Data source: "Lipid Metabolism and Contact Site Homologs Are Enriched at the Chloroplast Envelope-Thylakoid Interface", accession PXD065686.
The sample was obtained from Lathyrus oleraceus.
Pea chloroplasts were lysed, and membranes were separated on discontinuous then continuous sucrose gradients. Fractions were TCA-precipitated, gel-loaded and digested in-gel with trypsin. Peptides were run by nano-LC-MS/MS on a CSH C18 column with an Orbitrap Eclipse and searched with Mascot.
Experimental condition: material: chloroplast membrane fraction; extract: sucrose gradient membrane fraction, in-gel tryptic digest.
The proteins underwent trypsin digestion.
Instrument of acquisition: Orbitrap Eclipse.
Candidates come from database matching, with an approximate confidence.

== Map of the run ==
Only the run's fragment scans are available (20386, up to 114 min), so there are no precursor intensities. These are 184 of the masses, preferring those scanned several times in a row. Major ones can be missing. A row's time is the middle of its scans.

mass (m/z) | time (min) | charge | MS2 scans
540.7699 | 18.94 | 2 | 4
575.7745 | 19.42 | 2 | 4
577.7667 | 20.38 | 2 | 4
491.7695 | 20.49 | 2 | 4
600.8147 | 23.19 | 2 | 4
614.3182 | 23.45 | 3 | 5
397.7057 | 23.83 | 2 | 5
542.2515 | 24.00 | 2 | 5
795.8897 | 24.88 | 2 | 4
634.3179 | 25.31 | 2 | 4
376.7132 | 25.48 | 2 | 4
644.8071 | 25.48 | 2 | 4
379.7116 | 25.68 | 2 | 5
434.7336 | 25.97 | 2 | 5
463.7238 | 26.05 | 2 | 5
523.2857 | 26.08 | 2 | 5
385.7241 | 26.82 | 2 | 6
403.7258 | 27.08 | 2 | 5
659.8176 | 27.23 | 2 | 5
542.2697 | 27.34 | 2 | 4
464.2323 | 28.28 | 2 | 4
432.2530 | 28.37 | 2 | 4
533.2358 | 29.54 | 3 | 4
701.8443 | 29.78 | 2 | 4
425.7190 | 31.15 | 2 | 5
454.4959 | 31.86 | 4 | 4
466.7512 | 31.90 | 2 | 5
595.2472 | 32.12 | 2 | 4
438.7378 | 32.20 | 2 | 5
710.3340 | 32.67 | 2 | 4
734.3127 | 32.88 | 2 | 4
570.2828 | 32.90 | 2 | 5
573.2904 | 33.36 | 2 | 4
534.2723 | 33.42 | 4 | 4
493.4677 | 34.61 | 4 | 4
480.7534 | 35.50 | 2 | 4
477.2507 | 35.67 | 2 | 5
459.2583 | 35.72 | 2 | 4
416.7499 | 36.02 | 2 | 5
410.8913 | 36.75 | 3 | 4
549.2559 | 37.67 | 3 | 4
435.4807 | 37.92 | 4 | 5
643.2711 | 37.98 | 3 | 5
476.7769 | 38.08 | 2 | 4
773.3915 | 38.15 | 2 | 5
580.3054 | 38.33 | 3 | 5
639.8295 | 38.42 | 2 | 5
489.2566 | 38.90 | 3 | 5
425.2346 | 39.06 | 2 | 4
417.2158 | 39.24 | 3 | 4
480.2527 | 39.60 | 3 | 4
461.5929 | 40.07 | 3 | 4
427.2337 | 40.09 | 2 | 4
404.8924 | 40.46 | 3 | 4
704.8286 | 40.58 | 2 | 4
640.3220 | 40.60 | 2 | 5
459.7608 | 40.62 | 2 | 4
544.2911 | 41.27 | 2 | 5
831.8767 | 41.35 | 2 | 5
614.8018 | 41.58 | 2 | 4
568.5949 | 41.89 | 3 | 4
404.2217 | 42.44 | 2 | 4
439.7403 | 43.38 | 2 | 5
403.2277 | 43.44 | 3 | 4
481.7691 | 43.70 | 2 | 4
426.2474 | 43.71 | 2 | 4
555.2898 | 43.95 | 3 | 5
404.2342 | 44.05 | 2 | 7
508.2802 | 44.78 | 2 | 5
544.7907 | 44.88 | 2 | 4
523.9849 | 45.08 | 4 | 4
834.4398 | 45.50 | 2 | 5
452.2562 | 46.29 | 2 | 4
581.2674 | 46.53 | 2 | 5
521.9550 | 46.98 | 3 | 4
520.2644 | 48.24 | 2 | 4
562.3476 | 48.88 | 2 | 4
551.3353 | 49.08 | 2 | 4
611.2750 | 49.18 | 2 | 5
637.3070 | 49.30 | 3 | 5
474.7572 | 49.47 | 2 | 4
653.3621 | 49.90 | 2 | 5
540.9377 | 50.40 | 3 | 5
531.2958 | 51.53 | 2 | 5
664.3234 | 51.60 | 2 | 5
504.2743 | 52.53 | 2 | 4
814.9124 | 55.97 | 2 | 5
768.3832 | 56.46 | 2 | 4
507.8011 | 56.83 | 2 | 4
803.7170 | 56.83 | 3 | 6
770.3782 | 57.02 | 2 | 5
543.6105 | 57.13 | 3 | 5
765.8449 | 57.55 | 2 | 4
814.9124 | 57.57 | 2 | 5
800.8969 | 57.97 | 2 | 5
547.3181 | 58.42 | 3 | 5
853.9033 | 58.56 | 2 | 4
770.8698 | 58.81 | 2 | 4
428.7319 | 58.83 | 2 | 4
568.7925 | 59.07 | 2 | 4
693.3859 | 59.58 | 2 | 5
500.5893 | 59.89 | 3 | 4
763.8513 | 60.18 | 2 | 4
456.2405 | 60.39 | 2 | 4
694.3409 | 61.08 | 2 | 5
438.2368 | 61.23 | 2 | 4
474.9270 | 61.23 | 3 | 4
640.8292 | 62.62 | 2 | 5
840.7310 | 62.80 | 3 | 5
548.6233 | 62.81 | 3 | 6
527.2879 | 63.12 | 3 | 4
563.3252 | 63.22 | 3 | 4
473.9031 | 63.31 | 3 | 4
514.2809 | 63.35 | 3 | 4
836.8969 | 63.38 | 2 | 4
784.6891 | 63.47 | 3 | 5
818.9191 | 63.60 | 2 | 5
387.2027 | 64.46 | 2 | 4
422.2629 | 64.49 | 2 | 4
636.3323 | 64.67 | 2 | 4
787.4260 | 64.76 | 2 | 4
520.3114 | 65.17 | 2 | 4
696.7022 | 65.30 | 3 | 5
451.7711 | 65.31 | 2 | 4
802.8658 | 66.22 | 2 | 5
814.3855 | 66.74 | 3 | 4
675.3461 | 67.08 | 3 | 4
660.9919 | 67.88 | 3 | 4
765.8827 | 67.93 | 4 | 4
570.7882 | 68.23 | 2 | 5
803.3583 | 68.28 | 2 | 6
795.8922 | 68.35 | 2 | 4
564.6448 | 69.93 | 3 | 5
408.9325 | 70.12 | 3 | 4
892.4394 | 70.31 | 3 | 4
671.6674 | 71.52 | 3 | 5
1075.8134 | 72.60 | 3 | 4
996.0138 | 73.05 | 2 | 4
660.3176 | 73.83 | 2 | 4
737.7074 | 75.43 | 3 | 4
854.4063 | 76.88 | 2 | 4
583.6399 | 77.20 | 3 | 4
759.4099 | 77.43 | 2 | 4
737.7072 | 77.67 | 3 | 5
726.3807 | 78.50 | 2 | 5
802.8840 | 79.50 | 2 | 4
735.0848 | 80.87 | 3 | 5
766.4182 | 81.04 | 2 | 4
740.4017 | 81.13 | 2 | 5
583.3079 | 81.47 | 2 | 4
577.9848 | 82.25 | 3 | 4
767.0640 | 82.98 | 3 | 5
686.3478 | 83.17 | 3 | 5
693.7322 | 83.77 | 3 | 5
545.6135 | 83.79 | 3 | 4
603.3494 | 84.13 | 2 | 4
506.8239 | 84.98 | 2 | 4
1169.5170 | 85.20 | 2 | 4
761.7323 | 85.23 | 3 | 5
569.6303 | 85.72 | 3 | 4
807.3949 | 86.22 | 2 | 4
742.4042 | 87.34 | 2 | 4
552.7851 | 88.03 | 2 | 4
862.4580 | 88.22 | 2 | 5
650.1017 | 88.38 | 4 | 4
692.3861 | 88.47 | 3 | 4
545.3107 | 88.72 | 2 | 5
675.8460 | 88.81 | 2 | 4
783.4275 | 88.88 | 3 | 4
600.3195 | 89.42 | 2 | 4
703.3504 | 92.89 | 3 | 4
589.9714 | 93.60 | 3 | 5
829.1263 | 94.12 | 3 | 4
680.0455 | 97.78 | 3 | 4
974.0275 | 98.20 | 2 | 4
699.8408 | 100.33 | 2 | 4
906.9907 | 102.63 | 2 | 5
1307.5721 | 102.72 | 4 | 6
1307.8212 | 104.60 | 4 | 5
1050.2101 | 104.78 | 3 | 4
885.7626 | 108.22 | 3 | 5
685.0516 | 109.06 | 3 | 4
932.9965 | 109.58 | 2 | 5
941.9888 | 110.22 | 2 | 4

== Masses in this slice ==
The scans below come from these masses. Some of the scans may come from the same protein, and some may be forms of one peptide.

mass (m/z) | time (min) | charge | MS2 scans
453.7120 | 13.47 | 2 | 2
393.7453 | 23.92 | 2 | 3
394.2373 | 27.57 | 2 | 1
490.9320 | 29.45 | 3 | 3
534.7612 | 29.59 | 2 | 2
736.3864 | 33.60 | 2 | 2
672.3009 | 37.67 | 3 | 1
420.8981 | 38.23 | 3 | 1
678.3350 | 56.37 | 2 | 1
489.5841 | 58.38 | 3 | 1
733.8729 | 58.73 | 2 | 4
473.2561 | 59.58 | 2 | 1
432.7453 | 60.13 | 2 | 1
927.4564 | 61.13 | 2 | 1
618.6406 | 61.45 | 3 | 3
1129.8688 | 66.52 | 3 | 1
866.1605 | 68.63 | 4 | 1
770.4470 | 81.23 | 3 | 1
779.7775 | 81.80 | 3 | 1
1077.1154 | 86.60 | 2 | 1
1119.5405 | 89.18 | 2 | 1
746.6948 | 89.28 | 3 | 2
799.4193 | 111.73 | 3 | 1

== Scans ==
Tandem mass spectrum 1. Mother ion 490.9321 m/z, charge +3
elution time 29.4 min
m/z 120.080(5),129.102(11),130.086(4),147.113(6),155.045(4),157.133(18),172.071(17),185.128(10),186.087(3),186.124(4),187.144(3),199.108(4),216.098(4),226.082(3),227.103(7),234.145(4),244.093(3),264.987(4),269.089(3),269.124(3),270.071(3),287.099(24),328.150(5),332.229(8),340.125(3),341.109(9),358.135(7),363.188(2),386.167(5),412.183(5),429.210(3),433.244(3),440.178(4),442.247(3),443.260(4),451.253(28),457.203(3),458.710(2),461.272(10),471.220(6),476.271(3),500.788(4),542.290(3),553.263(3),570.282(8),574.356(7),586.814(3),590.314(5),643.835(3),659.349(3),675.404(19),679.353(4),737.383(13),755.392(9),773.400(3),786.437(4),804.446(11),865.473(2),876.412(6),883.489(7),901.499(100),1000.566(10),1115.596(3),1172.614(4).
Interpretation: IANGDVPETIEGKK
Reliability: 99%
Source protein: Chaperone protein ClpC, chloroplastic (P35100)
Fragment ions:
- y8, 901.499
- y8++, 451.253
- int NGD, 287.099
- y6, 675.404
- a2, 157.133
- int NG, 172.071
- y7, 804.446
- y1-H2O, 129.102
- y4, 461.272
- b2, 185.128
- y9, 1000.566
- y3, 332.229
- b6, 570.282
- int ANGD, 358.135
- y8-H2O, 883.489
- int PE, 227.103
- y5, 574.356
- b5, 471.220
- y1, 147.113
- int PET, 328.150
- int NGDV, 386.167
- int GK, 186.124
- y11, 1172.614
- int PE-CO, 199.108
- y13++, 679.353
- y9++, 500.788
- y1-NH3, 130.086
- y7-H2O, 786.437
- y4-H2O, 443.260
- int AN, 186.087
- y12++, 643.835
- y10, 1115.596
- b6-NH3, 553.263
- y8-H2O++, 442.247
- y11++, 586.814
- a6, 542.290

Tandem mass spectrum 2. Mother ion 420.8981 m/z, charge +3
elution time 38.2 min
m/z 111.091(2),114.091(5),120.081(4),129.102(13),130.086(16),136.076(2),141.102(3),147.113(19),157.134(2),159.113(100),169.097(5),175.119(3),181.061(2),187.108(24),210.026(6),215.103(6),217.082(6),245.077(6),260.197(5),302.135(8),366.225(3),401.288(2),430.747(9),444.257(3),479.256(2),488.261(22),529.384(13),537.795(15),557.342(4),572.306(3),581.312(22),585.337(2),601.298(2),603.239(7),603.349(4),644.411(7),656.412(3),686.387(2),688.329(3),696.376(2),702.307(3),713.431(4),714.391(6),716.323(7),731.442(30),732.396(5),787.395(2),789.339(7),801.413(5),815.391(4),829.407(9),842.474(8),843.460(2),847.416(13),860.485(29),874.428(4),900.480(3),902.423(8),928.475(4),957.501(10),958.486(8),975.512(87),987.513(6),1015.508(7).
Interpretation: VSVDESDRLLK
Reliability: 85%
Other candidates: VSVDESDRLIK (confidence 15%)
Leucine and isoleucine cannot be told apart here.
Source protein: a variant or close relative of Chaperone protein ClpC, chloroplastic (P35100)
Fragment ions under the best match:
- a2, 159.113
- y8, 975.512
- y6, 731.442
- y7, 860.485
- b2, 187.108
- y8++, 488.261
- y10++, 581.312
- y1, 147.113
- y1-NH3, 130.086
- y9++, 537.795
- y1-H2O, 129.102
- y4, 529.384
- y8-H2O, 957.501
- y7++, 430.747
- y7-H2O, 842.474
- y8-NH3, 958.486
- int SVD, 302.135
- y5, 644.411
- int ES, 217.082
- int VD, 215.103
- int DE, 245.077
- b2-H2O, 169.097
- y2, 260.197
- y6-H2O, 713.431
- y10-H2O++, 572.306
- y6++, 366.225
- y7-NH3, 843.460
- y8-H2O++, 479.256

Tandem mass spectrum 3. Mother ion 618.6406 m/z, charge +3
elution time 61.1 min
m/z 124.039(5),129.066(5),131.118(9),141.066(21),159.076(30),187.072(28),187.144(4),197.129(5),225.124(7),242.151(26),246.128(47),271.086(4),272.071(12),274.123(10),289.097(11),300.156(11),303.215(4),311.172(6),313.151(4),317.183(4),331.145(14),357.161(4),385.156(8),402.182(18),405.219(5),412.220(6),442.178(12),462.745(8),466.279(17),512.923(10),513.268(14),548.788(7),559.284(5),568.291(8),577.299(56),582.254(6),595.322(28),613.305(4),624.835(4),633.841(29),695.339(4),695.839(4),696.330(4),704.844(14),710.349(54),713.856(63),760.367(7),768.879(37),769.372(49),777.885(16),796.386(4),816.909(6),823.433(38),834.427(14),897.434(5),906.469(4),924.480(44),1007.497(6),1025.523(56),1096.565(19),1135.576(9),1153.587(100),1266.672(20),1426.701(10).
Interpretation: GELQC[+57.0215]IGATTLDEYRK
Reliability: 99%
Source protein: Chaperone protein ClpC, chloroplastic (P35100)
Fragment ions:
- y10, 1153.587
- y12++, 713.856
- y8, 1025.523
- y10++, 577.299
- y5, 710.349
- y13-NH3++, 769.372
- int C[+57.0215]I-CO, 246.128
- y7, 924.480
- y6, 823.433
- y13-H2O++, 768.879
- a2, 159.076
- y11++, 633.841
- b2, 187.072
- y4, 595.322
- int LQ, 242.151
- y11, 1266.672
- y9, 1096.565
- int LQC[+57.0215], 402.182
- y3, 466.279
- y13++, 777.885
- int C[+57.0215]IG, 331.145
- y14++, 834.427
- y12-H2O++, 704.844
- y8++, 513.268
- int QC[+57.0215], 289.097
- b3, 300.156
- int C[+57.0215]I, 274.123
- y12, 1426.701
- y10-H2O, 1135.576
- y10-H2O++, 568.291
- y7++, 462.745
- y9++, 548.788
- y6++, 412.220
- int GA, 129.066
- y11-H2O++, 624.835
- y7-H2O, 906.469
- y2, 303.215

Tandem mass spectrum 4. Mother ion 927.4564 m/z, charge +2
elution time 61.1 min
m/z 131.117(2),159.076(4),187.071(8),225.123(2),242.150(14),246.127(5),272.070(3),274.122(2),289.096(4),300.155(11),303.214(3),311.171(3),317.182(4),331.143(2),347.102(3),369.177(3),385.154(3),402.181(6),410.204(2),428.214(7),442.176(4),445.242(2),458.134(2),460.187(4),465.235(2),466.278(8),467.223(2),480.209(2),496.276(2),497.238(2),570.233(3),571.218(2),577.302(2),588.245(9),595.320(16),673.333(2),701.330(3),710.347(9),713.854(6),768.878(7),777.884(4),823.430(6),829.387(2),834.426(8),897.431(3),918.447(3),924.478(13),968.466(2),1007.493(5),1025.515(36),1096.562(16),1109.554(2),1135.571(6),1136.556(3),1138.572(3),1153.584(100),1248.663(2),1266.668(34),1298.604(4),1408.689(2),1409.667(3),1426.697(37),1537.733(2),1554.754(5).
The same neutral mass as scan 3, at another charge and at about the same time. The peaks in common include that scan's y7, y9, y10, y11, y12, y12++, y13++ and y14++.
Interpretation: GELQC[+57.0215]IGATTLDEYRK
Reliability: 99%
Source protein: Chaperone protein ClpC, chloroplastic (P35100)
Fragment ions:
- y10, 1153.584
- y12, 1426.697
- y11, 1266.668
- y9, 1096.562
- y4, 595.320
- int LQ, 242.150
- y7, 924.478
- b3, 300.155
- b5, 588.245
- y5, 710.347
- b2, 187.071
- y14++, 834.426
- y3, 466.278
- y13-H2O++, 768.878
- b4, 428.214
- int LQC[+57.0215], 402.181
- y6, 823.430
- y12++, 713.854
- y10-H2O, 1135.571
- int C[+57.0215]I-CO, 246.127
- y13, 1554.754
- int QC[+57.0215], 289.096
- a2, 159.076
- y13++, 777.884
- b6, 701.330
- y10-NH3, 1136.556
- b5-H2O, 570.233
- y2, 303.214
- prec-H2O++, 918.447
- y12-NH3, 1409.667
- y12-H2O, 1408.689
- y13-NH3, 1537.733
- b5-NH3, 571.218
- b4-H2O, 410.204
- int C[+57.0215]I, 274.122
- a6, 673.333
- int C[+57.0215]IG, 331.143
- y11-H2O, 1248.663
- b8, 829.387

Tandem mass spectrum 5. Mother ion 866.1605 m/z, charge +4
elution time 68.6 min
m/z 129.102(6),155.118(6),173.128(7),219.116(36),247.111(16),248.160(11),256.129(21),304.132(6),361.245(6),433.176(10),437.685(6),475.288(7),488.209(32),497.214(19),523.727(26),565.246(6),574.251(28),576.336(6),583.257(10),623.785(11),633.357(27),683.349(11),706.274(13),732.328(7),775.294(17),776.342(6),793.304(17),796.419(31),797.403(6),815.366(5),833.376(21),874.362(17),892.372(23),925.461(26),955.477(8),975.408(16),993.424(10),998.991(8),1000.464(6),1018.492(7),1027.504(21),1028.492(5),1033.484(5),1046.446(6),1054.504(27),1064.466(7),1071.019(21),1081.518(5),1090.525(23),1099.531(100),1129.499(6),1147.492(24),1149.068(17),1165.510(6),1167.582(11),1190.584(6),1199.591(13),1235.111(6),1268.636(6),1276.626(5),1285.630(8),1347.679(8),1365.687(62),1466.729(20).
Interpretation: M[+15.9949]VGESADSVTATVGSGSSNNKTPTLEEYGTNLTK
Reliability: 99%
Source protein: Chaperone protein ClpC, chloroplastic (P35100)
Fragment ions:
- y21++, 1099.531
- y12, 1365.687
- a2, 219.116
- y7, 796.419
- y9, 1054.504
- y6, 633.357
- y8, 925.461
- b12-H2O, 1147.492
- b9, 892.372
- y21-H2O++, 1090.525
- y20++, 1071.019
- y19++, 1027.504
- y13, 1466.729
- b8-H2O, 775.294
- y22++, 1149.068
- b9-H2O, 874.362
- b8, 793.304
- b2, 247.111
- b10-H2O, 975.408
- y23++, 1199.591
- b7, 706.274
- y10, 1167.582
- y2, 248.160
- y12++, 683.349
- b4, 433.176
- b10, 993.424
- y18++, 998.991
- y17++, 955.477
- y25++, 1285.630
- y12-H2O, 1347.679
- b11, 1064.466
- y4, 475.288
- y19-H2O++, 1018.492
- b11-CH4SO, 1000.464
- y3, 361.245
- y5, 576.336
- y11, 1268.636
- y23-H2O++, 1190.584
- y1-H2O, 129.102
- b3, 304.132
- b11-H2O, 1046.446
- y24++, 1235.111
- b12, 1165.510
- y25-H2O++, 1276.626

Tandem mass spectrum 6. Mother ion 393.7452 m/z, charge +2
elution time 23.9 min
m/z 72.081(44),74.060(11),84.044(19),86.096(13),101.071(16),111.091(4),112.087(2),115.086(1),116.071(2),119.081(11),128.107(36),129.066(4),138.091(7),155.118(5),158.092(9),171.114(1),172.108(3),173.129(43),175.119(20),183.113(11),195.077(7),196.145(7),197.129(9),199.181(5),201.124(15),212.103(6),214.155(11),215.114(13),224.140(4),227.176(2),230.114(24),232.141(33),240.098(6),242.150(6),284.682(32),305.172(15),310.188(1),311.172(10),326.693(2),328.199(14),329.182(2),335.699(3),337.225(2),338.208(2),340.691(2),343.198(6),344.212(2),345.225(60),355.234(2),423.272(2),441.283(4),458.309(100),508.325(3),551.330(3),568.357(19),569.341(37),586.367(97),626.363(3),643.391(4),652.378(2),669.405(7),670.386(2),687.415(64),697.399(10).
Interpretation: VTQILGR
Reliability: 99%
Source protein: Chaperone protein ClpC, chloroplastic (P35100)
Fragment ions:
- y4, 458.309
- y5, 586.367
- y6, 687.415
- y3, 345.225
- imm(V), 72.081
- a2, 173.129
- y5-NH3, 569.341
- y2, 232.141
- int TQ, 230.114
- y1, 175.119
- imm(Q-NH3), 84.044
- imm(Q), 101.071
- b2, 201.124
- y3-NH3, 328.199
- y2-NH3, 215.114
- imm(L/I), 86.096
- b2-H2O, 183.113
- imm(T), 74.060
- int QI-CO, 214.155
- b3-H2O, 311.172
- y1-NH3, 158.092
- y6-H2O, 669.405
- int TQI, 343.198
- int QI, 242.150
- int TQ-H2O, 212.103
- int IL-CO, 199.181
- y4-NH3, 441.283
- y6-NH3++, 335.699
- int IL, 227.176
- y6-NH3, 670.386
- b3, 329.182
- imm(R-NH3), 112.087
- int QIL, 355.234
- y6++, 344.212
- int LG, 171.114

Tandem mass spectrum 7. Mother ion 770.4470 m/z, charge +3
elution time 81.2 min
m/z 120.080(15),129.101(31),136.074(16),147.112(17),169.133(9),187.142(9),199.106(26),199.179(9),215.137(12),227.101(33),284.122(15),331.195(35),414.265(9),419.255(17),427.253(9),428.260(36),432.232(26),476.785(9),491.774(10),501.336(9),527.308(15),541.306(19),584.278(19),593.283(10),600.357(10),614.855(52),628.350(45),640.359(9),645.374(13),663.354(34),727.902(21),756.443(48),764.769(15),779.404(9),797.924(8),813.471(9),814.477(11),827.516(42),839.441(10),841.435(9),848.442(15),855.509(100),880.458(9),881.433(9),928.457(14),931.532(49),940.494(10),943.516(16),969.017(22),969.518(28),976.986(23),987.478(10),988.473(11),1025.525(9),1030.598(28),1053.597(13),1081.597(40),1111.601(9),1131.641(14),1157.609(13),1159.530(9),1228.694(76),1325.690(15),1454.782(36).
Interpretation: RFQPVKVPEPTVSETIQILK
Reliability: 99%
Source protein: a variant or close relative of Chaperone protein ClpC, chloroplastic (P35100)
Fragment ions:
- b7, 855.509
- y11, 1228.694
- y11++, 614.855
- y8, 931.532
- b6, 756.443
- b5, 628.350
- a7, 827.516
- b9, 1081.597
- y13, 1454.782
- b7++, 428.260
- int PE, 227.101
- y1-H2O, 129.101
- b17++ 13C, 969.518
- y9, 1030.598
- int PT, 199.106
- b3, 432.232
- b17++, 969.017
- y13++, 727.902
- b9++, 541.306
- b7-H2O++, 419.255
- y1, 147.112
- b15++, 848.442
- prec-NH3+++, 764.769
- imm(F), 120.080
- y10, 1131.641
- int TI, 215.137
- a5, 600.357
- b15-H2O++, 839.441
- y3++, 187.142
- b11++, 640.359
- y4, 501.336
- b8++, 476.785
- b14++, 797.924

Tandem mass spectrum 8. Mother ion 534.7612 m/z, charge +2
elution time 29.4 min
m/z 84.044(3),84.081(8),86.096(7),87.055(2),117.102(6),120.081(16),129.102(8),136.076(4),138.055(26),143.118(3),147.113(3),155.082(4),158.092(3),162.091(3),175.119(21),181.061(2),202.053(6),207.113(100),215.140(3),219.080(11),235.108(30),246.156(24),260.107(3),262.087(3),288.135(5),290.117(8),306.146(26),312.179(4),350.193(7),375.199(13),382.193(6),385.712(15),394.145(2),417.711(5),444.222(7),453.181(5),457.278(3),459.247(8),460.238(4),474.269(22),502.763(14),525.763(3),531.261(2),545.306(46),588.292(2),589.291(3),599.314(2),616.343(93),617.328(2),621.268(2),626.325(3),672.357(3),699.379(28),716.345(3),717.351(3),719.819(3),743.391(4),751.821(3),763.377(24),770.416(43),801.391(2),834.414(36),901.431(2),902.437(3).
Interpretation: SFAM[+15.9949]AAVEAR
Reliability: 99%
Source protein: Clp R domain-containing protein (KIW84_025271, A0A9D4YIS2)
Fragment ions:
- a2, 207.113
- y6, 616.343
- y5, 545.306
- y8-CH4SO, 770.416
- y8, 834.414
- b2, 235.108
- y7-CH4SO, 699.379
- b3, 306.146
- y7, 763.377
- y2, 246.156
- y4, 474.269
- y1, 175.119
- imm(F), 120.081
- y8-CH4SO++, 385.712
- prec-CH4SO++, 502.763
- y3, 375.199
- int AM[+15.9949], 219.080
- int AM[+15.9949]A, 290.117
- y7-CH4SO++, 350.193
- y7++, 382.193
- y8++, 417.711
- b4, 453.181
- b3-H2O, 288.135
- imm(E-H2O), 84.044
- y1-NH3, 158.092
- y6-NH3, 599.314
- b6-CH4SO, 531.261

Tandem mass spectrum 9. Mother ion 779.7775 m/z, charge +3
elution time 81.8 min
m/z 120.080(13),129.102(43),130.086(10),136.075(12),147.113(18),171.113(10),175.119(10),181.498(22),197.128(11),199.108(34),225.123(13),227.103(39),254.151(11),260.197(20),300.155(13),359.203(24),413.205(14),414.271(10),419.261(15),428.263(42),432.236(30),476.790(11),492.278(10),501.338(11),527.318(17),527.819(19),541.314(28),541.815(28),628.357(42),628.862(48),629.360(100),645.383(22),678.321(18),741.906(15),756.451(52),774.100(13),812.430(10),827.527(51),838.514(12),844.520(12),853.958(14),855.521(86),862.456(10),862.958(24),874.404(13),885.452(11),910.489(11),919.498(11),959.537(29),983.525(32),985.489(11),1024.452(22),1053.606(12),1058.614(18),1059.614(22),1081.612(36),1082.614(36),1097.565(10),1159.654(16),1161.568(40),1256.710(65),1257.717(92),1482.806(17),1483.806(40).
Interpretation: RFQPVKVPEPTVDETIQILK
Reliability: 99%
Source protein: Chaperone protein ClpC, chloroplastic (P35100)
Fragment ions:
- y11 13C, 1257.717
- b7, 855.521
- y11, 1256.710
- b6, 756.451
- a7, 827.527
- y11++, 628.862
- y1-H2O, 129.102
- b5, 628.357
- b7++, 428.263
- int PE, 227.103
- b9 13C, 1082.614
- b9, 1081.612
- int PT, 199.108
- b3, 432.236
- y8, 959.537
- b9++ 13C, 541.815
- b9++, 541.314
- y9 13C, 1059.614
- y2, 260.197
- y9, 1058.614
- y1, 147.113
- y13, 1482.806
- y10, 1159.654
- y13++, 741.906
- b7-H2O++, 419.261
- int PTVD, 413.205
- prec-NH3+++, 774.100
- imm(F), 120.080
- y7, 844.520
- b16-NH3++, 910.489
- b8++, 476.790
- y4, 501.338
- int PV, 197.128
- int PT-CO, 171.113
- b15++, 862.456
- y1-NH3, 130.086

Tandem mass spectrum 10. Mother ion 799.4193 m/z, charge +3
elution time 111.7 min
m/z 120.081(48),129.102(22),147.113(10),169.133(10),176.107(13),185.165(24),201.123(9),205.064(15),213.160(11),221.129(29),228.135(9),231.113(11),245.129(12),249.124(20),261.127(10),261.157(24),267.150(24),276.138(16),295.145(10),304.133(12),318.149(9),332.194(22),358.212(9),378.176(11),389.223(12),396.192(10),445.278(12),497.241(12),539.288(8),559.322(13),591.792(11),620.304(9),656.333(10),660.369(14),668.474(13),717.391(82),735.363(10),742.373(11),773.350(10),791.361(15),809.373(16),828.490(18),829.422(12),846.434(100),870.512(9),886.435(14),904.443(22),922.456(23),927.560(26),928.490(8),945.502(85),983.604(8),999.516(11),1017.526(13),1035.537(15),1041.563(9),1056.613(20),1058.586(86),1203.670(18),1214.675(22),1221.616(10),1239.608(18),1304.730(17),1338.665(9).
Interpretation: FTTTGTEALLM[+15.9949]GVLVEGTNLANK
Reliability: 99%
Source protein: Clp R domain-containing protein (KIW84_025271, A0A9D4YIS2)
Fragment ions:
- y8, 846.434
- y10, 1058.586
- y9, 945.502
- y7, 717.391
- imm(F), 120.081
- a2, 221.129
- int VL-CO, 185.165
- y2, 261.157
- b9, 922.456
- y1-H2O, 129.102
- y3, 332.194
- b9-H2O, 904.443
- y12, 1214.675
- b2, 249.124
- b8, 809.373
- b10, 1035.537
- int M[+15.9949]G, 205.064
- b8-H2O, 791.361
- y6, 660.369
- b10-H2O, 1017.526
- y5, 559.322
- y4, 445.278
- int M[+15.9949]GV, 304.133
- b2-H2O, 231.113
- int VL, 213.160
- y1, 147.113
- int LM[+15.9949], 261.127
- int NL, 228.135
- int LM[+15.9949]G, 318.149
- y10-NH3, 1041.563
- b13, 1338.665

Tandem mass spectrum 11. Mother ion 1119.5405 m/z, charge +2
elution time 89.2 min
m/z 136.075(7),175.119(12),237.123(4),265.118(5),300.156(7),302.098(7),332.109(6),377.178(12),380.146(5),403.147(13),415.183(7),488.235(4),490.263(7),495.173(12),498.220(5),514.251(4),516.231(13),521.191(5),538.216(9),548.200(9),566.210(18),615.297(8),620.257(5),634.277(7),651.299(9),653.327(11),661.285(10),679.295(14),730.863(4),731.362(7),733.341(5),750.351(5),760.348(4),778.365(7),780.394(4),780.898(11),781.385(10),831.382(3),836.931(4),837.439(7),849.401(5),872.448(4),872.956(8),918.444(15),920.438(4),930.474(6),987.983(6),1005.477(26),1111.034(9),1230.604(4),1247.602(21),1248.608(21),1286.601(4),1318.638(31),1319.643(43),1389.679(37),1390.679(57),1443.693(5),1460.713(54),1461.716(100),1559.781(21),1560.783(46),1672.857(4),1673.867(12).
Interpretation: YTDDALVAAAELSHQYISDR
Reliability: 99%
Source protein: a variant or close relative of Chaperone protein ClpC, chloroplastic (P35100)
Fragment ions:
- y12 13C, 1390.679
- y13, 1460.713
- y11 13C, 1319.643
- y12, 1389.679
- y11, 1318.638
- y8, 1005.477
- y10 13C, 1248.608
- y10, 1247.602
- y14, 1559.781
- b5, 566.210
- y7, 918.444
- b6, 679.295
- int TDDA, 403.147
- y1, 175.119
- y3, 377.178
- b4, 495.173
- y5, 653.327
- b6-H2O, 661.285
- y6, 781.385
- prec-NH3++, 1111.034
- a6, 651.299
- b5-H2O, 548.200
- a5, 538.216
- y10-H2O++, 615.297
- b7, 778.365
- y15++ 13C, 837.439
- int DDA, 302.098
- int DDAL, 415.183
- y4, 490.263
- imm(Y), 136.075
- int DAL, 300.156
- int TDD, 332.109
- b2, 265.118
- b3, 380.146
- b8, 849.401
- y13-NH3, 1443.693
- y15, 1672.857
- y14++, 780.394
- y16++, 872.448
- a2, 237.123
- y15++, 836.931
- b7-H2O, 760.348
- b9, 920.438
- y13++, 730.863
- b8-H2O, 831.382

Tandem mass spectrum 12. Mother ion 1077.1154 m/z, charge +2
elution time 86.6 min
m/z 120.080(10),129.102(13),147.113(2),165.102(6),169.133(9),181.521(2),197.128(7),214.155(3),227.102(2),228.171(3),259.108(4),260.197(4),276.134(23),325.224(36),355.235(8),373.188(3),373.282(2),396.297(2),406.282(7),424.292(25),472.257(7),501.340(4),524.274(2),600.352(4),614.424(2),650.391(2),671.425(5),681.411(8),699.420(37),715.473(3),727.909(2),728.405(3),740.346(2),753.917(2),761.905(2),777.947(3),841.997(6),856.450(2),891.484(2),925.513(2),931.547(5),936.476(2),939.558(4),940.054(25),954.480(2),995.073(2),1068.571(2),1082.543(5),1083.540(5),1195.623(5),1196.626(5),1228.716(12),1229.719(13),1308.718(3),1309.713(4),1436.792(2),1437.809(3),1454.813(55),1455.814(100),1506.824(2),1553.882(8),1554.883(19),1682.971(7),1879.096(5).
Against scan 7, this peptide measures about 156.10 Da lighter. The peaks in common include scan 7's y1, y4, y8, y11, y13 and y13++. Shifted by that mass: that scan's b3 to 276.134 (b2 here), b5 to 472.257 (b4 here), b6 to 600.352 (b5 here), b7 to 699.420 (b6 here), b9 to 925.513 (b8 here).
Interpretation: FQPVKVPEPTVSETIQILK
Reliability: 99%
Source protein: a variant or close relative of Chaperone protein ClpC, chloroplastic (P35100)
Fragment ions:
- y13, 1454.813
- b6, 699.420
- int PVK, 325.224
- int PVKV, 424.292
- b2, 276.134
- y11 13C, 1229.719
- y1-H2O, 129.102
- y11, 1228.716
- imm(F), 120.080
- int IQI, 355.235
- b6-H2O, 681.411
- y14, 1553.882
- b4, 472.257
- a6, 671.425
- y8, 931.547
- y4, 501.340
- y17++, 939.558
- b2-NH3, 259.108
- b12, 1309.713
- b5, 600.352
- y2, 260.197
- b3, 373.188
- y6, 715.473
- y13++ 13C, 728.405
- int PVKVPE, 650.391
- int PEPTV, 524.274
- y3, 373.282
- y1, 147.113
- b8, 925.513
- y5, 614.424
- y13++, 727.909
- y13-H2O, 1436.792

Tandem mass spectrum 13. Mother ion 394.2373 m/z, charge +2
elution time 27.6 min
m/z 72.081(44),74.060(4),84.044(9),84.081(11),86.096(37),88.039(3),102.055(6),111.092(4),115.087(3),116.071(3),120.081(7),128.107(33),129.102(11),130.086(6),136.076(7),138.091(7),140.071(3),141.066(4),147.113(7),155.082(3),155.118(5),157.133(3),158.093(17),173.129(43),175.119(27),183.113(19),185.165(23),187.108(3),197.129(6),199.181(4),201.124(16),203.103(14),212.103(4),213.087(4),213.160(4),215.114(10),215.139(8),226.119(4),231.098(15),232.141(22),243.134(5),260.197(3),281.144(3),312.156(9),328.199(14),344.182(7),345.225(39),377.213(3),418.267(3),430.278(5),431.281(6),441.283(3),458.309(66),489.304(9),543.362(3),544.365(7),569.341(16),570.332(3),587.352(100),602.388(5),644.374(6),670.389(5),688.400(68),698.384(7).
Relative to scan 6, this peptide measures about 0.98 Da heavier. The peaks in common include scan 6's b2, y1, y2, y3 and y4. Shifted by that mass: that scan's y5 to 587.352, y6 to 688.400.
Interpretation: VTQ[+0.9840]ILGR
Reliability: 99%
Source protein: Chaperone protein ClpC, chloroplastic (P35100)
Fragment ions:
- y5, 587.352
- y6, 688.400
- y4, 458.309
- imm(V), 72.081
- a2, 173.129
- y3, 345.225
- imm(L/I), 86.096
- y1, 175.119
- y2, 232.141
- b2-H2O, 183.113
- y1-NH3, 158.093
- b2, 201.124
- int TQ[+0.9840], 231.098
- y3-NH3, 328.199
- int TQ[+0.9840]-CO, 203.103
- y2-NH3, 215.114
- b3-H2O, 312.156
- int Q[+0.9840]I-CO, 215.139
- int TQ[+0.9840]I, 344.182
- int Q[+0.9840]I, 243.134
- y6-H2O, 670.389
- int TQ[+0.9840]-H2O, 213.087
- imm(T), 74.060
- y4-NH3, 441.283

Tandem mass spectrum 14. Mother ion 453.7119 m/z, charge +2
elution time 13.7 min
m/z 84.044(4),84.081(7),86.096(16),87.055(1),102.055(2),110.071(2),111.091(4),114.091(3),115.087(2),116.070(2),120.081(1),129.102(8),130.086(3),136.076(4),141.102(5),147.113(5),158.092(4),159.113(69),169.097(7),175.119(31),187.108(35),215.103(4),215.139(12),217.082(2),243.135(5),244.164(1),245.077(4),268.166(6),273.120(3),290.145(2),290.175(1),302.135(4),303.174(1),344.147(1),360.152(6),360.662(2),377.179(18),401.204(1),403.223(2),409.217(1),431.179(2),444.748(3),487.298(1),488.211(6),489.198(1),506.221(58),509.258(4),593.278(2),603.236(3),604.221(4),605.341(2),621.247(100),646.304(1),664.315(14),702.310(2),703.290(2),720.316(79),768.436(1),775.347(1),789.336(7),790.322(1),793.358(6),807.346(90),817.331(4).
Compared with scan 2, this peptide measures about 354.26 Da lighter. Recurring here: that scan's b2. Shifted by that mass: scan 2's y4 to 175.119 (y1 here), y5 to 290.145 (y2 here), y6 to 377.179 (y3 here), y7 to 506.221 (y4 here), y8 to 621.247 (y5 here).
Interpretation: VSVDESDR
Reliability: 99%
Source protein: a variant or close relative of Chaperone protein ClpC, chloroplastic (P35100)
Fragment ions:
- y5, 621.247
- y7, 807.346
- y6, 720.316
- a2, 159.113
- y4, 506.221
- b2, 187.108
- y1, 175.119
- y3, 377.179
- y7-H2O, 789.336
- b2-H2O, 169.097
- b3-H2O, 268.166
- y3-NH3, 360.152
- y4-H2O, 488.211
- int SVD, 302.135
- y5-NH3, 604.221
- int VD, 215.103
- y1-NH3, 158.092
- imm(E-H2O), 84.044
- int DE, 245.077
- y2-NH3, 273.120
- y5-H2O, 603.236
- imm(E), 102.055
- y6++, 360.662
- y6-H2O, 702.310
- int ES, 217.082
- y2, 290.145
- int SVDE, 431.179
- y6-NH3, 703.290
- b4, 401.204
- int VDE, 344.147
- y4-NH3, 489.198
- y7-NH3, 790.322

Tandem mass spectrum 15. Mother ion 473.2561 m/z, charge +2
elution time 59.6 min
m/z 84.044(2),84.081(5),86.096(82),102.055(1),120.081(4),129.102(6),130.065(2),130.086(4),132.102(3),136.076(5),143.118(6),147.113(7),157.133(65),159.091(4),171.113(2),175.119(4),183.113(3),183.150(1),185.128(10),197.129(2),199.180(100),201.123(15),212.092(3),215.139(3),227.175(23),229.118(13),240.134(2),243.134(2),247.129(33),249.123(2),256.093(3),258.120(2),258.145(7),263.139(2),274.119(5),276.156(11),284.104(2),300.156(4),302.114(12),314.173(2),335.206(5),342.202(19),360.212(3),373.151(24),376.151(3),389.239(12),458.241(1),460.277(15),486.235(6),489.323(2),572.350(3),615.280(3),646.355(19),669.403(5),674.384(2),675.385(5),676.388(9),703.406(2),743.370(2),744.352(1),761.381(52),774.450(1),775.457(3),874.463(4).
Interpretation: ALDWALEK
Reliability: 99%
Source protein: Clp R domain-containing protein (KIW84_025271, A0A9D4YIS2)
Fragment ions:
- imm(L/I), 86.096
- a2, 157.133
- y6, 761.381
- int DWA, 373.151
- y5, 646.355
- y4, 460.277
- int LD-CO, 201.123
- int LD, 229.118
- y3, 389.239
- int DW, 302.114
- y2, 276.156
- b2, 185.128
- y2-H2O, 258.145
- y1, 147.113
- b4, 486.235
- y1-H2O, 129.102
- imm(K-NH3), 84.081
- int DW-CO, 274.119
- imm(W), 159.091
- y1-NH3, 130.086
- y7, 874.463
- b3, 300.156
- int LE-CO, 215.139
- int LE, 243.134
- y6-H2O, 743.370
- imm(E-H2O), 84.044
- int ALE, 314.173
- a4, 458.241
- imm(E), 102.055
- y6-NH3, 744.352

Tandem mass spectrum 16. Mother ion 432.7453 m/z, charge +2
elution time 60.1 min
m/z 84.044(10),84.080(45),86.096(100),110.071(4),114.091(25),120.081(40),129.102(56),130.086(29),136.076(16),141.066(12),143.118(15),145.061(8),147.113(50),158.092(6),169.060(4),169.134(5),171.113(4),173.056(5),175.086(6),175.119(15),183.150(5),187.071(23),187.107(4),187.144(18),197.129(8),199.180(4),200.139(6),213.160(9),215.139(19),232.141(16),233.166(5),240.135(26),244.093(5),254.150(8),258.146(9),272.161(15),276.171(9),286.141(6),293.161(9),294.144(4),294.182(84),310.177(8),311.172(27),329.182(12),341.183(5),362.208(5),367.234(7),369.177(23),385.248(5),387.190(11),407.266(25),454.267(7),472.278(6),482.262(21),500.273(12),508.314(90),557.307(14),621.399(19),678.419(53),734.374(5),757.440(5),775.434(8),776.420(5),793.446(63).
Interpretation: AN[+0.9840]GITLFK
Reliability: 99%
Source protein: Clp R domain-containing protein (KIW84_025271, A0A9D4YIS2)
Fragment ions:
- imm(L/I), 86.096
- y4, 508.314
- y2, 294.182
- y7, 793.446
- y1-H2O, 129.102
- y6, 678.419
- y1, 147.113
- imm(K-NH3), 84.080
- imm(F), 120.081
- y1-NH3, 130.086
- y3, 407.266
- b2, 187.071
- y5, 621.399
- int IT, 215.139
- int IT-CO, 187.144
- int GIT, 272.161
- int GI-CO, 143.118
- int N[+0.9840]GIT, 387.190
- y2-H2O, 276.171
- int N[+0.9840]G-CO, 145.061
- int GIT-H2O, 254.150
- int IT-H2O, 197.129
- y7-H2O, 775.434
- int N[+0.9840]GI, 286.141
- int TLF, 362.208
- int N[+0.9840]G, 173.056
- b3, 244.093
- int GITL, 385.248
- y7-NH3, 776.420
- b2-H2O, 169.060
- int GI, 171.113

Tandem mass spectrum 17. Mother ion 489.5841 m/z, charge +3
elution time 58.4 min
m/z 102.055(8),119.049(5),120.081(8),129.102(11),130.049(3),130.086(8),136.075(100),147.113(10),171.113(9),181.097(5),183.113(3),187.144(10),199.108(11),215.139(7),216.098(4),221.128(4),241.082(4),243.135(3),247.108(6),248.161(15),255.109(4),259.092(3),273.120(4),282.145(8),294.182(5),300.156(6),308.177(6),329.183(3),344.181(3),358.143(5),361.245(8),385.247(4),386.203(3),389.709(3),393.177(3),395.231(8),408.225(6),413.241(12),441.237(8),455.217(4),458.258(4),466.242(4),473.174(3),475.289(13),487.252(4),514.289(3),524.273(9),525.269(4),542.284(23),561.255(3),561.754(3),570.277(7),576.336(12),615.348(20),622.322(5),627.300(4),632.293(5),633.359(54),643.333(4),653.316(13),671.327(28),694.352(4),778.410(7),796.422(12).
Against scan 5, this peptide measures about 1994.88 Da lighter. Shared peaks include that scan's y2, y3, y4, y5, y6 and y7.
Interpretation: TPTLEEYGTNLTK
Reliability: 99%
Source protein: Chaperone protein ClpC, chloroplastic (P35100)
Fragment ions:
- imm(Y), 136.075
- y6, 633.359
- b6, 671.327
- b5, 542.284
- y6-H2O, 615.348
- y2, 248.161
- y4, 475.289
- b6-H2O, 653.316
- y7, 796.422
- b4, 413.241
- y5, 576.336
- y1-H2O, 129.102
- b2, 199.108
- y1, 147.113
- int TL-CO, 187.144
- a2, 171.113
- b5-H2O, 524.273
- y1-NH3, 130.086
- imm(E), 102.055
- int PTLE, 441.237
- y3, 361.245
- b4-H2O, 395.231
- b3-H2O, 282.145
- y7-H2O, 778.410
- int PTLEE, 570.277
- int TL, 215.139
- b3, 300.156
- y6-H2O++, 308.177
- b2-H2O, 181.097
- int EE-H2O, 241.082
- int GTN-H2O, 255.109
- a4, 385.247
- int TN, 216.098
- y4-NH3, 458.258
- a6, 643.333
- int GTN, 273.120
- int LE, 243.135
- y7-H2O++, 389.709
- a5, 514.289
- int TLE, 344.181
- int GTNL, 386.203
- int TNL, 329.183
- int EE, 259.092

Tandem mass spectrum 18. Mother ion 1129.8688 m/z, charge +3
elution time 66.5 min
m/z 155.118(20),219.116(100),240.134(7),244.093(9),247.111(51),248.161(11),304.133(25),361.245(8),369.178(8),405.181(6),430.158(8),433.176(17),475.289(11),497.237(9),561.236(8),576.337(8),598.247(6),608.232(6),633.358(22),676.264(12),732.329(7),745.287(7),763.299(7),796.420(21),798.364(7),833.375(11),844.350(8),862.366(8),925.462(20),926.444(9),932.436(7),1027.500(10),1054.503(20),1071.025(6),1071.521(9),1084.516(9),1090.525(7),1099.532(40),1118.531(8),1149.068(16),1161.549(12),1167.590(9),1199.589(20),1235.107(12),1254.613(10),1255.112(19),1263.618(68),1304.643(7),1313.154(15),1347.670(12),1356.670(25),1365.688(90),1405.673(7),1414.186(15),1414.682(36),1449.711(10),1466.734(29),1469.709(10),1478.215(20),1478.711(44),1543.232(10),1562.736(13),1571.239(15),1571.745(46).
Against scan 17, the neutral mass is about 1920.85 Da heavier. Shared peaks include that scan's y2, y3, y4, y5, y6 and y7.
Interpretation: M[+15.9949]VGEGADSVGATVGSGSSNNKTPTLEEYGTNLTK
Reliability: 99%
Source protein: a variant or close relative of Chaperone protein ClpC, chloroplastic (P35100)
Fragment ions:
- a2, 219.116
- y12, 1365.688
- y25++, 1263.618
- b2, 247.111
- y32++ 13C, 1571.745
- y30++ 13C, 1478.711
- y21++, 1099.532
- y28++ 13C, 1414.682
- y13, 1466.734
- y27++, 1356.670
- b3, 304.133
- y6, 633.358
- y7, 796.420
- y23++, 1199.589
- y30++, 1478.215
- y9, 1054.503
- y8, 925.462
- y25-NH3++, 1255.112
- b4, 433.176
- y22++, 1149.068
- y28++, 1414.186
- y26++, 1313.154
- y32++, 1571.239
- y32-NH3++, 1562.736
- y12-H2O, 1347.670
- b7, 676.264
- y24++, 1235.107
- y2, 248.161
- y4, 475.289
- y19++, 1027.500
- y29++, 1449.711
- y25-H2O++, 1254.613
- y30-NH3++, 1469.709
- y10, 1167.590
- b6-CH4SO, 497.237
- y20++ 13C, 1071.521
- int GEG, 244.093
- b9-H2O, 844.350
- y5, 576.337
- b9, 862.366
- y3, 361.245
- b4-CH4SO, 369.178
- b6, 561.236
- b8-H2O, 745.287
- b3-CH4SO, 240.134
- y28-NH3++, 1405.673
- y21-H2O++, 1090.525
- b9-CH4SO, 798.364
- b8, 763.299
- y26-NH3++, 1304.643
- y20++, 1071.025
- a4, 405.181

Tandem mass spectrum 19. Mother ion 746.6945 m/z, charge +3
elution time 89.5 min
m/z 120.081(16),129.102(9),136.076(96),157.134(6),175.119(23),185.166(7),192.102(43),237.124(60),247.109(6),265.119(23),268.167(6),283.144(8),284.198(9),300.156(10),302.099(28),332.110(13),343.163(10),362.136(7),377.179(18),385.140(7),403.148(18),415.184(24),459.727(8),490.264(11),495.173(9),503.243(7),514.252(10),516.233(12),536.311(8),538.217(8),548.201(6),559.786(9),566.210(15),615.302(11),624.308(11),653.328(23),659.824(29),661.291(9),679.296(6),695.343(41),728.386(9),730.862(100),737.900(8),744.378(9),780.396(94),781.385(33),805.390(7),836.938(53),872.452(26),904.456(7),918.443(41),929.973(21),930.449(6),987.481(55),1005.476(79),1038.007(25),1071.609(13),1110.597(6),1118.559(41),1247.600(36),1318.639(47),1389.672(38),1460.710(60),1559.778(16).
The same neutral mass as scan 11, at another charge and at about the same time. Recurring here: scan 11's y11, y12, y13, y13++, y14, y14++, y15++ and y16++.
Interpretation: YTDDALVAAAELSHQYISDR
Reliability: 99%
Source protein: a variant or close relative of Chaperone protein ClpC, chloroplastic (P35100)
Fragment ions:
- y13++, 730.862
- imm(Y), 136.076
- y14++, 780.396
- y8, 1005.476
- y13, 1460.710
- a2, 237.124
- y18++, 987.481
- y15++, 836.938
- y11, 1318.639
- y9, 1118.559
- y12++, 695.343
- y7, 918.443
- y12, 1389.672
- y10, 1247.600
- y6, 781.385
- y11++, 659.824
- int DDA, 302.099
- y16++, 872.452
- y19++, 1038.007
- int DDAL, 415.184
- b2, 265.119
- y5, 653.328
- y1, 175.119
- y17++, 929.973
- y3, 377.179
- int TDDA, 403.148
- y14, 1559.778
- b5, 566.210
- int TDD, 332.110
- y10++, 624.308
- y10-H2O++, 615.302
- y4, 490.264
- int AAAE, 343.163
- int DAL, 300.156
- b4, 495.173
- y9++, 559.786
- b6-H2O, 661.291
- int ALV, 284.198
- y7++, 459.727
- a5, 538.217
- y8++, 503.243
- b3-H2O, 362.136
- b6, 679.296
- b5-H2O, 548.201
- b2-H2O, 247.109

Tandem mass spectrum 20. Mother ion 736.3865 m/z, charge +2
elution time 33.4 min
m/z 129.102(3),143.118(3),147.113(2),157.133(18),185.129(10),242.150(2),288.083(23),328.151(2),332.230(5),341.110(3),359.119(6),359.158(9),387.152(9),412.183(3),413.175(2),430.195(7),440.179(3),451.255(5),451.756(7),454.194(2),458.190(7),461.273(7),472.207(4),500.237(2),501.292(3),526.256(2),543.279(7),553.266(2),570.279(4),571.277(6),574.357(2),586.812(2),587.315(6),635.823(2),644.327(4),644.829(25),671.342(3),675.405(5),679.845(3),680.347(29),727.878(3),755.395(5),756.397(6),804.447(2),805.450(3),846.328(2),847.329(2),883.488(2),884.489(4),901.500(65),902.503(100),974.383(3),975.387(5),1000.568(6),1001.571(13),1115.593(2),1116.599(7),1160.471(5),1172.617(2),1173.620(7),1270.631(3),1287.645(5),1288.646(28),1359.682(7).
Relative to scan 1, this peptide measures about 0.98 Da heavier. Recurring here: that scan's y6, y7, y8, y8++, y9, y10, y11 and y11++. Shifted by that mass, divided by the ion's charge: that scan's b5 to 472.207, b6 to 571.277, y12++ to 644.327, y13++ to 679.845.
Interpretation: IAN[+0.9840]GDVPETIEGKK
Reliability: 99%
Source protein: Chaperone protein ClpC, chloroplastic (P35100)
Fragment ions:
- y8, 901.500
- int N[+0.9840]GD, 288.083
- a2, 157.133
- b2, 185.129
- int N[+0.9840]GDV, 387.152
- a6, 543.279
- y4, 461.273
- int AN[+0.9840]GD, 359.119
- y9, 1000.568
- b6, 571.277
- y3, 332.230
- y12, 1287.645
- y6, 675.405
- y8++, 451.255
- int PETIE, 570.279
- b5, 472.207
- y12++, 644.327
- y1-H2O, 129.102
- prec-NH3++, 727.878
- y13++, 679.845
- y5, 574.357
- y1, 147.113
- int PET, 328.151
- y7, 804.447
- y8-H2O, 883.488
- y10, 1115.593
- b5-H2O, 454.194
- y11, 1172.617
- y11++, 586.812
- b6-H2O, 553.266

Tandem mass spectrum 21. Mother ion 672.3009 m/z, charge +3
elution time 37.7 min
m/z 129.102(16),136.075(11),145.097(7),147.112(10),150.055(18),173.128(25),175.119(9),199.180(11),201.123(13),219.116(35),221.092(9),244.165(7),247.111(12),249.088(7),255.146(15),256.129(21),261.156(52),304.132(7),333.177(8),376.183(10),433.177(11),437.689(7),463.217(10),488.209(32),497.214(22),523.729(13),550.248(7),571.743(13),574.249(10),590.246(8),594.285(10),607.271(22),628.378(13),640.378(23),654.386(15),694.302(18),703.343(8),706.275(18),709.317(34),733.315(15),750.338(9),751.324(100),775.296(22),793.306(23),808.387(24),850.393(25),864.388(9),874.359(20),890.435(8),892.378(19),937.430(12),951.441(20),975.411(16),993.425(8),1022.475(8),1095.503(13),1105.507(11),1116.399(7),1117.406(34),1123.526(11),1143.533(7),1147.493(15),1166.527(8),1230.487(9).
Relative to scan 5, the neutral mass is about 1446.73 Da lighter. The peaks in common include that scan's b2, b3, b4, b7, b8, b9 and b10.
Interpretation: M[+15.9949]VGESADSVTATVGSGSSN[+0.9840]NK
Reliability: 95%
Source protein: Chaperone protein ClpC, chloroplastic (P35100)
Fragment ions:
- y8, 751.324
- y2, 261.156
- a2, 219.116
- int VT-CO, 173.128
- y9, 850.393
- b8, 793.306
- b8-H2O, 775.296
- y6, 607.271
- y10, 951.441
- b9-H2O, 874.359
- b9, 892.378
- b7, 706.275
- y7, 694.302
- b10-H2O, 975.411
- y1-H2O, 129.102
- y8-H2O, 733.315
- b12-H2O, 1147.493
- int VT, 201.123
- b2, 247.111
- y12, 1123.526
- y12-H2O, 1105.507
- b4, 433.177
- y3, 376.183
- y1, 147.112
- y4, 463.217
- y6-NH3, 590.246
- b10, 993.425
- y11, 1022.475
- b3, 304.132
- y5, 550.248

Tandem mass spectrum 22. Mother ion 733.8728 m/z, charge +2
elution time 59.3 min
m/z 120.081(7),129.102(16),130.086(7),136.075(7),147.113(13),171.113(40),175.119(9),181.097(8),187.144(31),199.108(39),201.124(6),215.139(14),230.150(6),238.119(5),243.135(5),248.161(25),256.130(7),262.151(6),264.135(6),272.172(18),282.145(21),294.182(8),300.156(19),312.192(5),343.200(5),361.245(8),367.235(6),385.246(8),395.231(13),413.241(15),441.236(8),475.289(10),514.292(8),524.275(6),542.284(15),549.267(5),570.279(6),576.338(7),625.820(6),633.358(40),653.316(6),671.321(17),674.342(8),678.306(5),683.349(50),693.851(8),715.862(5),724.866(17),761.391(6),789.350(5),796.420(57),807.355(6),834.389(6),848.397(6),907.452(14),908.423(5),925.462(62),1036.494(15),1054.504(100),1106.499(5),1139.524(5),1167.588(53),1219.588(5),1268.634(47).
Same neutral mass as scan 17, at another charge. The peaks in common include scan 17's b6, y1, y2, y3, y4, y5, y6 and y7.
Interpretation: TPTLEEYGTNLTK
Reliability: 99%
Source protein: Chaperone protein ClpC, chloroplastic (P35100)
Fragment ions:
- y9, 1054.504
- y8, 925.462
- y7, 796.420
- y10, 1167.588
- y12++, 683.349
- y11, 1268.634
- y6, 633.358
- a2, 171.113
- b2, 199.108
- int TL-CO, 187.144
- y2, 248.161
- b3-H2O, 282.145
- b3, 300.156
- prec-H2O++, 724.866
- b6, 671.321
- y1-H2O, 129.102
- b5, 542.284
- y9-H2O, 1036.494
- b4, 413.241
- int TL, 215.139
- y8-H2O, 907.452
- b4-H2O, 395.231
- y1, 147.113
- y4, 475.289
- int PTL-H2O, 294.182
- b2-H2O, 181.097
- int PTLE, 441.236
- y3, 361.245
- a5, 514.292
- a4, 385.246
- y12-H2O++, 674.342
- y5, 576.338
- y1-NH3, 130.086
- imm(Y), 136.075
- y11-H2O++, 625.820
- b5-H2O, 524.275
- int PTLEE, 570.279
- y2-H2O, 230.150
- b6-H2O, 653.316
- b7, 834.389
- int PTL, 312.192
- b11, 1219.588
- b10, 1106.499
- int LE, 243.135

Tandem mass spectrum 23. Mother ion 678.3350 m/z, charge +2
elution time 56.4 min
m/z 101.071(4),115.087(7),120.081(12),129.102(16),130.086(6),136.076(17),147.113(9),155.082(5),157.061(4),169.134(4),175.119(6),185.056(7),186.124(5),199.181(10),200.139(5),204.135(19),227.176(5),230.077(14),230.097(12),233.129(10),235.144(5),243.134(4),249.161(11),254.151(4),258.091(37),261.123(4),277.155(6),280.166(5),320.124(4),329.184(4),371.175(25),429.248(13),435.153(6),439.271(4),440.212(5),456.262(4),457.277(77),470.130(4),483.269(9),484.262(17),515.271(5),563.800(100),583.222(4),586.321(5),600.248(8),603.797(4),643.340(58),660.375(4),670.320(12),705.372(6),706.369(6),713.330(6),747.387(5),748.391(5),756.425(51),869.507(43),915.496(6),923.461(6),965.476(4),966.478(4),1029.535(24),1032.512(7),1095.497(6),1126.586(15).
Interpretation: NN[+0.9840]PC[+57.0215]LIGEPGVGK
Reliability: 70%
Other candidates: N[+0.9840]NPC[+57.0215]LIGEPGVGK (confidence 30%)
These differ only in where the modification sits.
Source protein: Chaperone protein ClpC, chloroplastic (P35100)
Fragment ions under the best match:
- y11++, 563.800
- y5, 457.277
- y7, 643.340
- y8, 756.425
- y9, 869.507
- int PC[+57.0215], 258.091
- int PC[+57.0215]L, 371.175
- y10, 1029.535
- y2, 204.135
- int PC[+57.0215]LI, 484.262
- y1-H2O, 129.102
- y11, 1126.586
- b2, 230.077
- int PC[+57.0215]-CO, 230.097
- int PC[+57.0215]LIGE, 670.320
- int LI-CO, 199.181
- y1, 147.113
- b5, 600.248
- y1-NH3, 130.086
- b6, 713.330
- y6, 586.321
- y2-H2O, 186.124
- int PG, 155.082
- int LI, 227.176
- y10++, 515.271
- b5-NH3, 583.222
- b4-NH3, 470.130
- int PGV, 254.151

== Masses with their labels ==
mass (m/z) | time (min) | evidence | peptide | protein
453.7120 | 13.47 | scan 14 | VSVDESDR | a variant or close relative of Chaperone protein ClpC, chloroplastic (P35100)
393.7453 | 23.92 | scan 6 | VTQILGR | Chaperone protein ClpC, chloroplastic (P35100)
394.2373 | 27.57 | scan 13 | VTQ[+0.9840]ILGR | Chaperone protein ClpC, chloroplastic (P35100)
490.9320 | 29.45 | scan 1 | IANGDVPETIEGKK | Chaperone protein ClpC, chloroplastic (P35100)
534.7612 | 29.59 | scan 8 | SFAM[+15.9949]AAVEAR | Clp R domain-containing protein (A0A9D4YIS2)
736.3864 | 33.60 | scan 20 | IAN[+0.9840]GDVPETIEGKK | Chaperone protein ClpC, chloroplastic (P35100)
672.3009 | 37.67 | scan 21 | M[+15.9949]VGESADSVTATVGSGSSN[+0.9840]NK | Chaperone protein ClpC, chloroplastic (P35100)
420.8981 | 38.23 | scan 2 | VSVDESDRLLK | a variant or close relative of Chaperone protein ClpC, chloroplastic (P35100)
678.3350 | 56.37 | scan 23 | NN[+0.9840]PC[+57.0215]LIGEPGVGK (site uncertain) | Chaperone protein ClpC, chloroplastic (P35100)
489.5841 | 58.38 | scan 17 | TPTLEEYGTNLTK | Chaperone protein ClpC, chloroplastic (P35100)
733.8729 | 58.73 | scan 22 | TPTLEEYGTNLTK | Chaperone protein ClpC, chloroplastic (P35100)
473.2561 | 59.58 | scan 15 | ALDWALEK | Clp R domain-containing protein (A0A9D4YIS2)
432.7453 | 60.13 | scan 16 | AN[+0.9840]GITLFK | Clp R domain-containing protein (A0A9D4YIS2)
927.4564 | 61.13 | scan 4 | GELQC[+57.0215]IGATTLDEYRK | Chaperone protein ClpC, chloroplastic (P35100)
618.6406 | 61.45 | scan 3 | GELQC[+57.0215]IGATTLDEYRK | Chaperone protein ClpC, chloroplastic (P35100)
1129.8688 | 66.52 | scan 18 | M[+15.9949]VGEGADSVGATVGSGSSNNKTPTLEEYGTNLTK | a variant or close relative of Chaperone protein ClpC, chloroplastic (P35100)
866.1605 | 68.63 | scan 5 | M[+15.9949]VGESADSVTATVGSGSSNNKTPTLEEYGTNLTK | Chaperone protein ClpC, chloroplastic (P35100)
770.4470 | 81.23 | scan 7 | RFQPVKVPEPTVSETIQILK | a variant or close relative of Chaperone protein ClpC, chloroplastic (P35100)
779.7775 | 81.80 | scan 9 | RFQPVKVPEPTVDETIQILK | Chaperone protein ClpC, chloroplastic (P35100)
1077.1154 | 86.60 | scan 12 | FQPVKVPEPTVSETIQILK | a variant or close relative of Chaperone protein ClpC, chloroplastic (P35100)
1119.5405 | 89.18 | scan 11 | YTDDALVAAAELSHQYISDR | a variant or close relative of Chaperone protein ClpC, chloroplastic (P35100)
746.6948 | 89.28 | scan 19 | YTDDALVAAAELSHQYISDR | a variant or close relative of Chaperone protein ClpC, chloroplastic (P35100)
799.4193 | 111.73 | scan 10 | FTTTGTEALLM[+15.9949]GVLVEGTNLANK | Clp R domain-containing protein (A0A9D4YIS2)

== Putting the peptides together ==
- Scans 1, 2, 3, 4, 5, 6, 7, 9, 11, 12, 13, 14, 17, 18, 19, 20, 21, 22 and 23: 14 peptides of Chaperone protein ClpC, chloroplastic (P35100) or of its close relatives.
- Scans 8, 10, 15 and 16: 4 peptides of Clp R domain-containing protein (KIW84_025271, A0A9D4YIS2). These scans cover residues 93-102, 106-128, 132-139 and 170-177 of its 233 residues.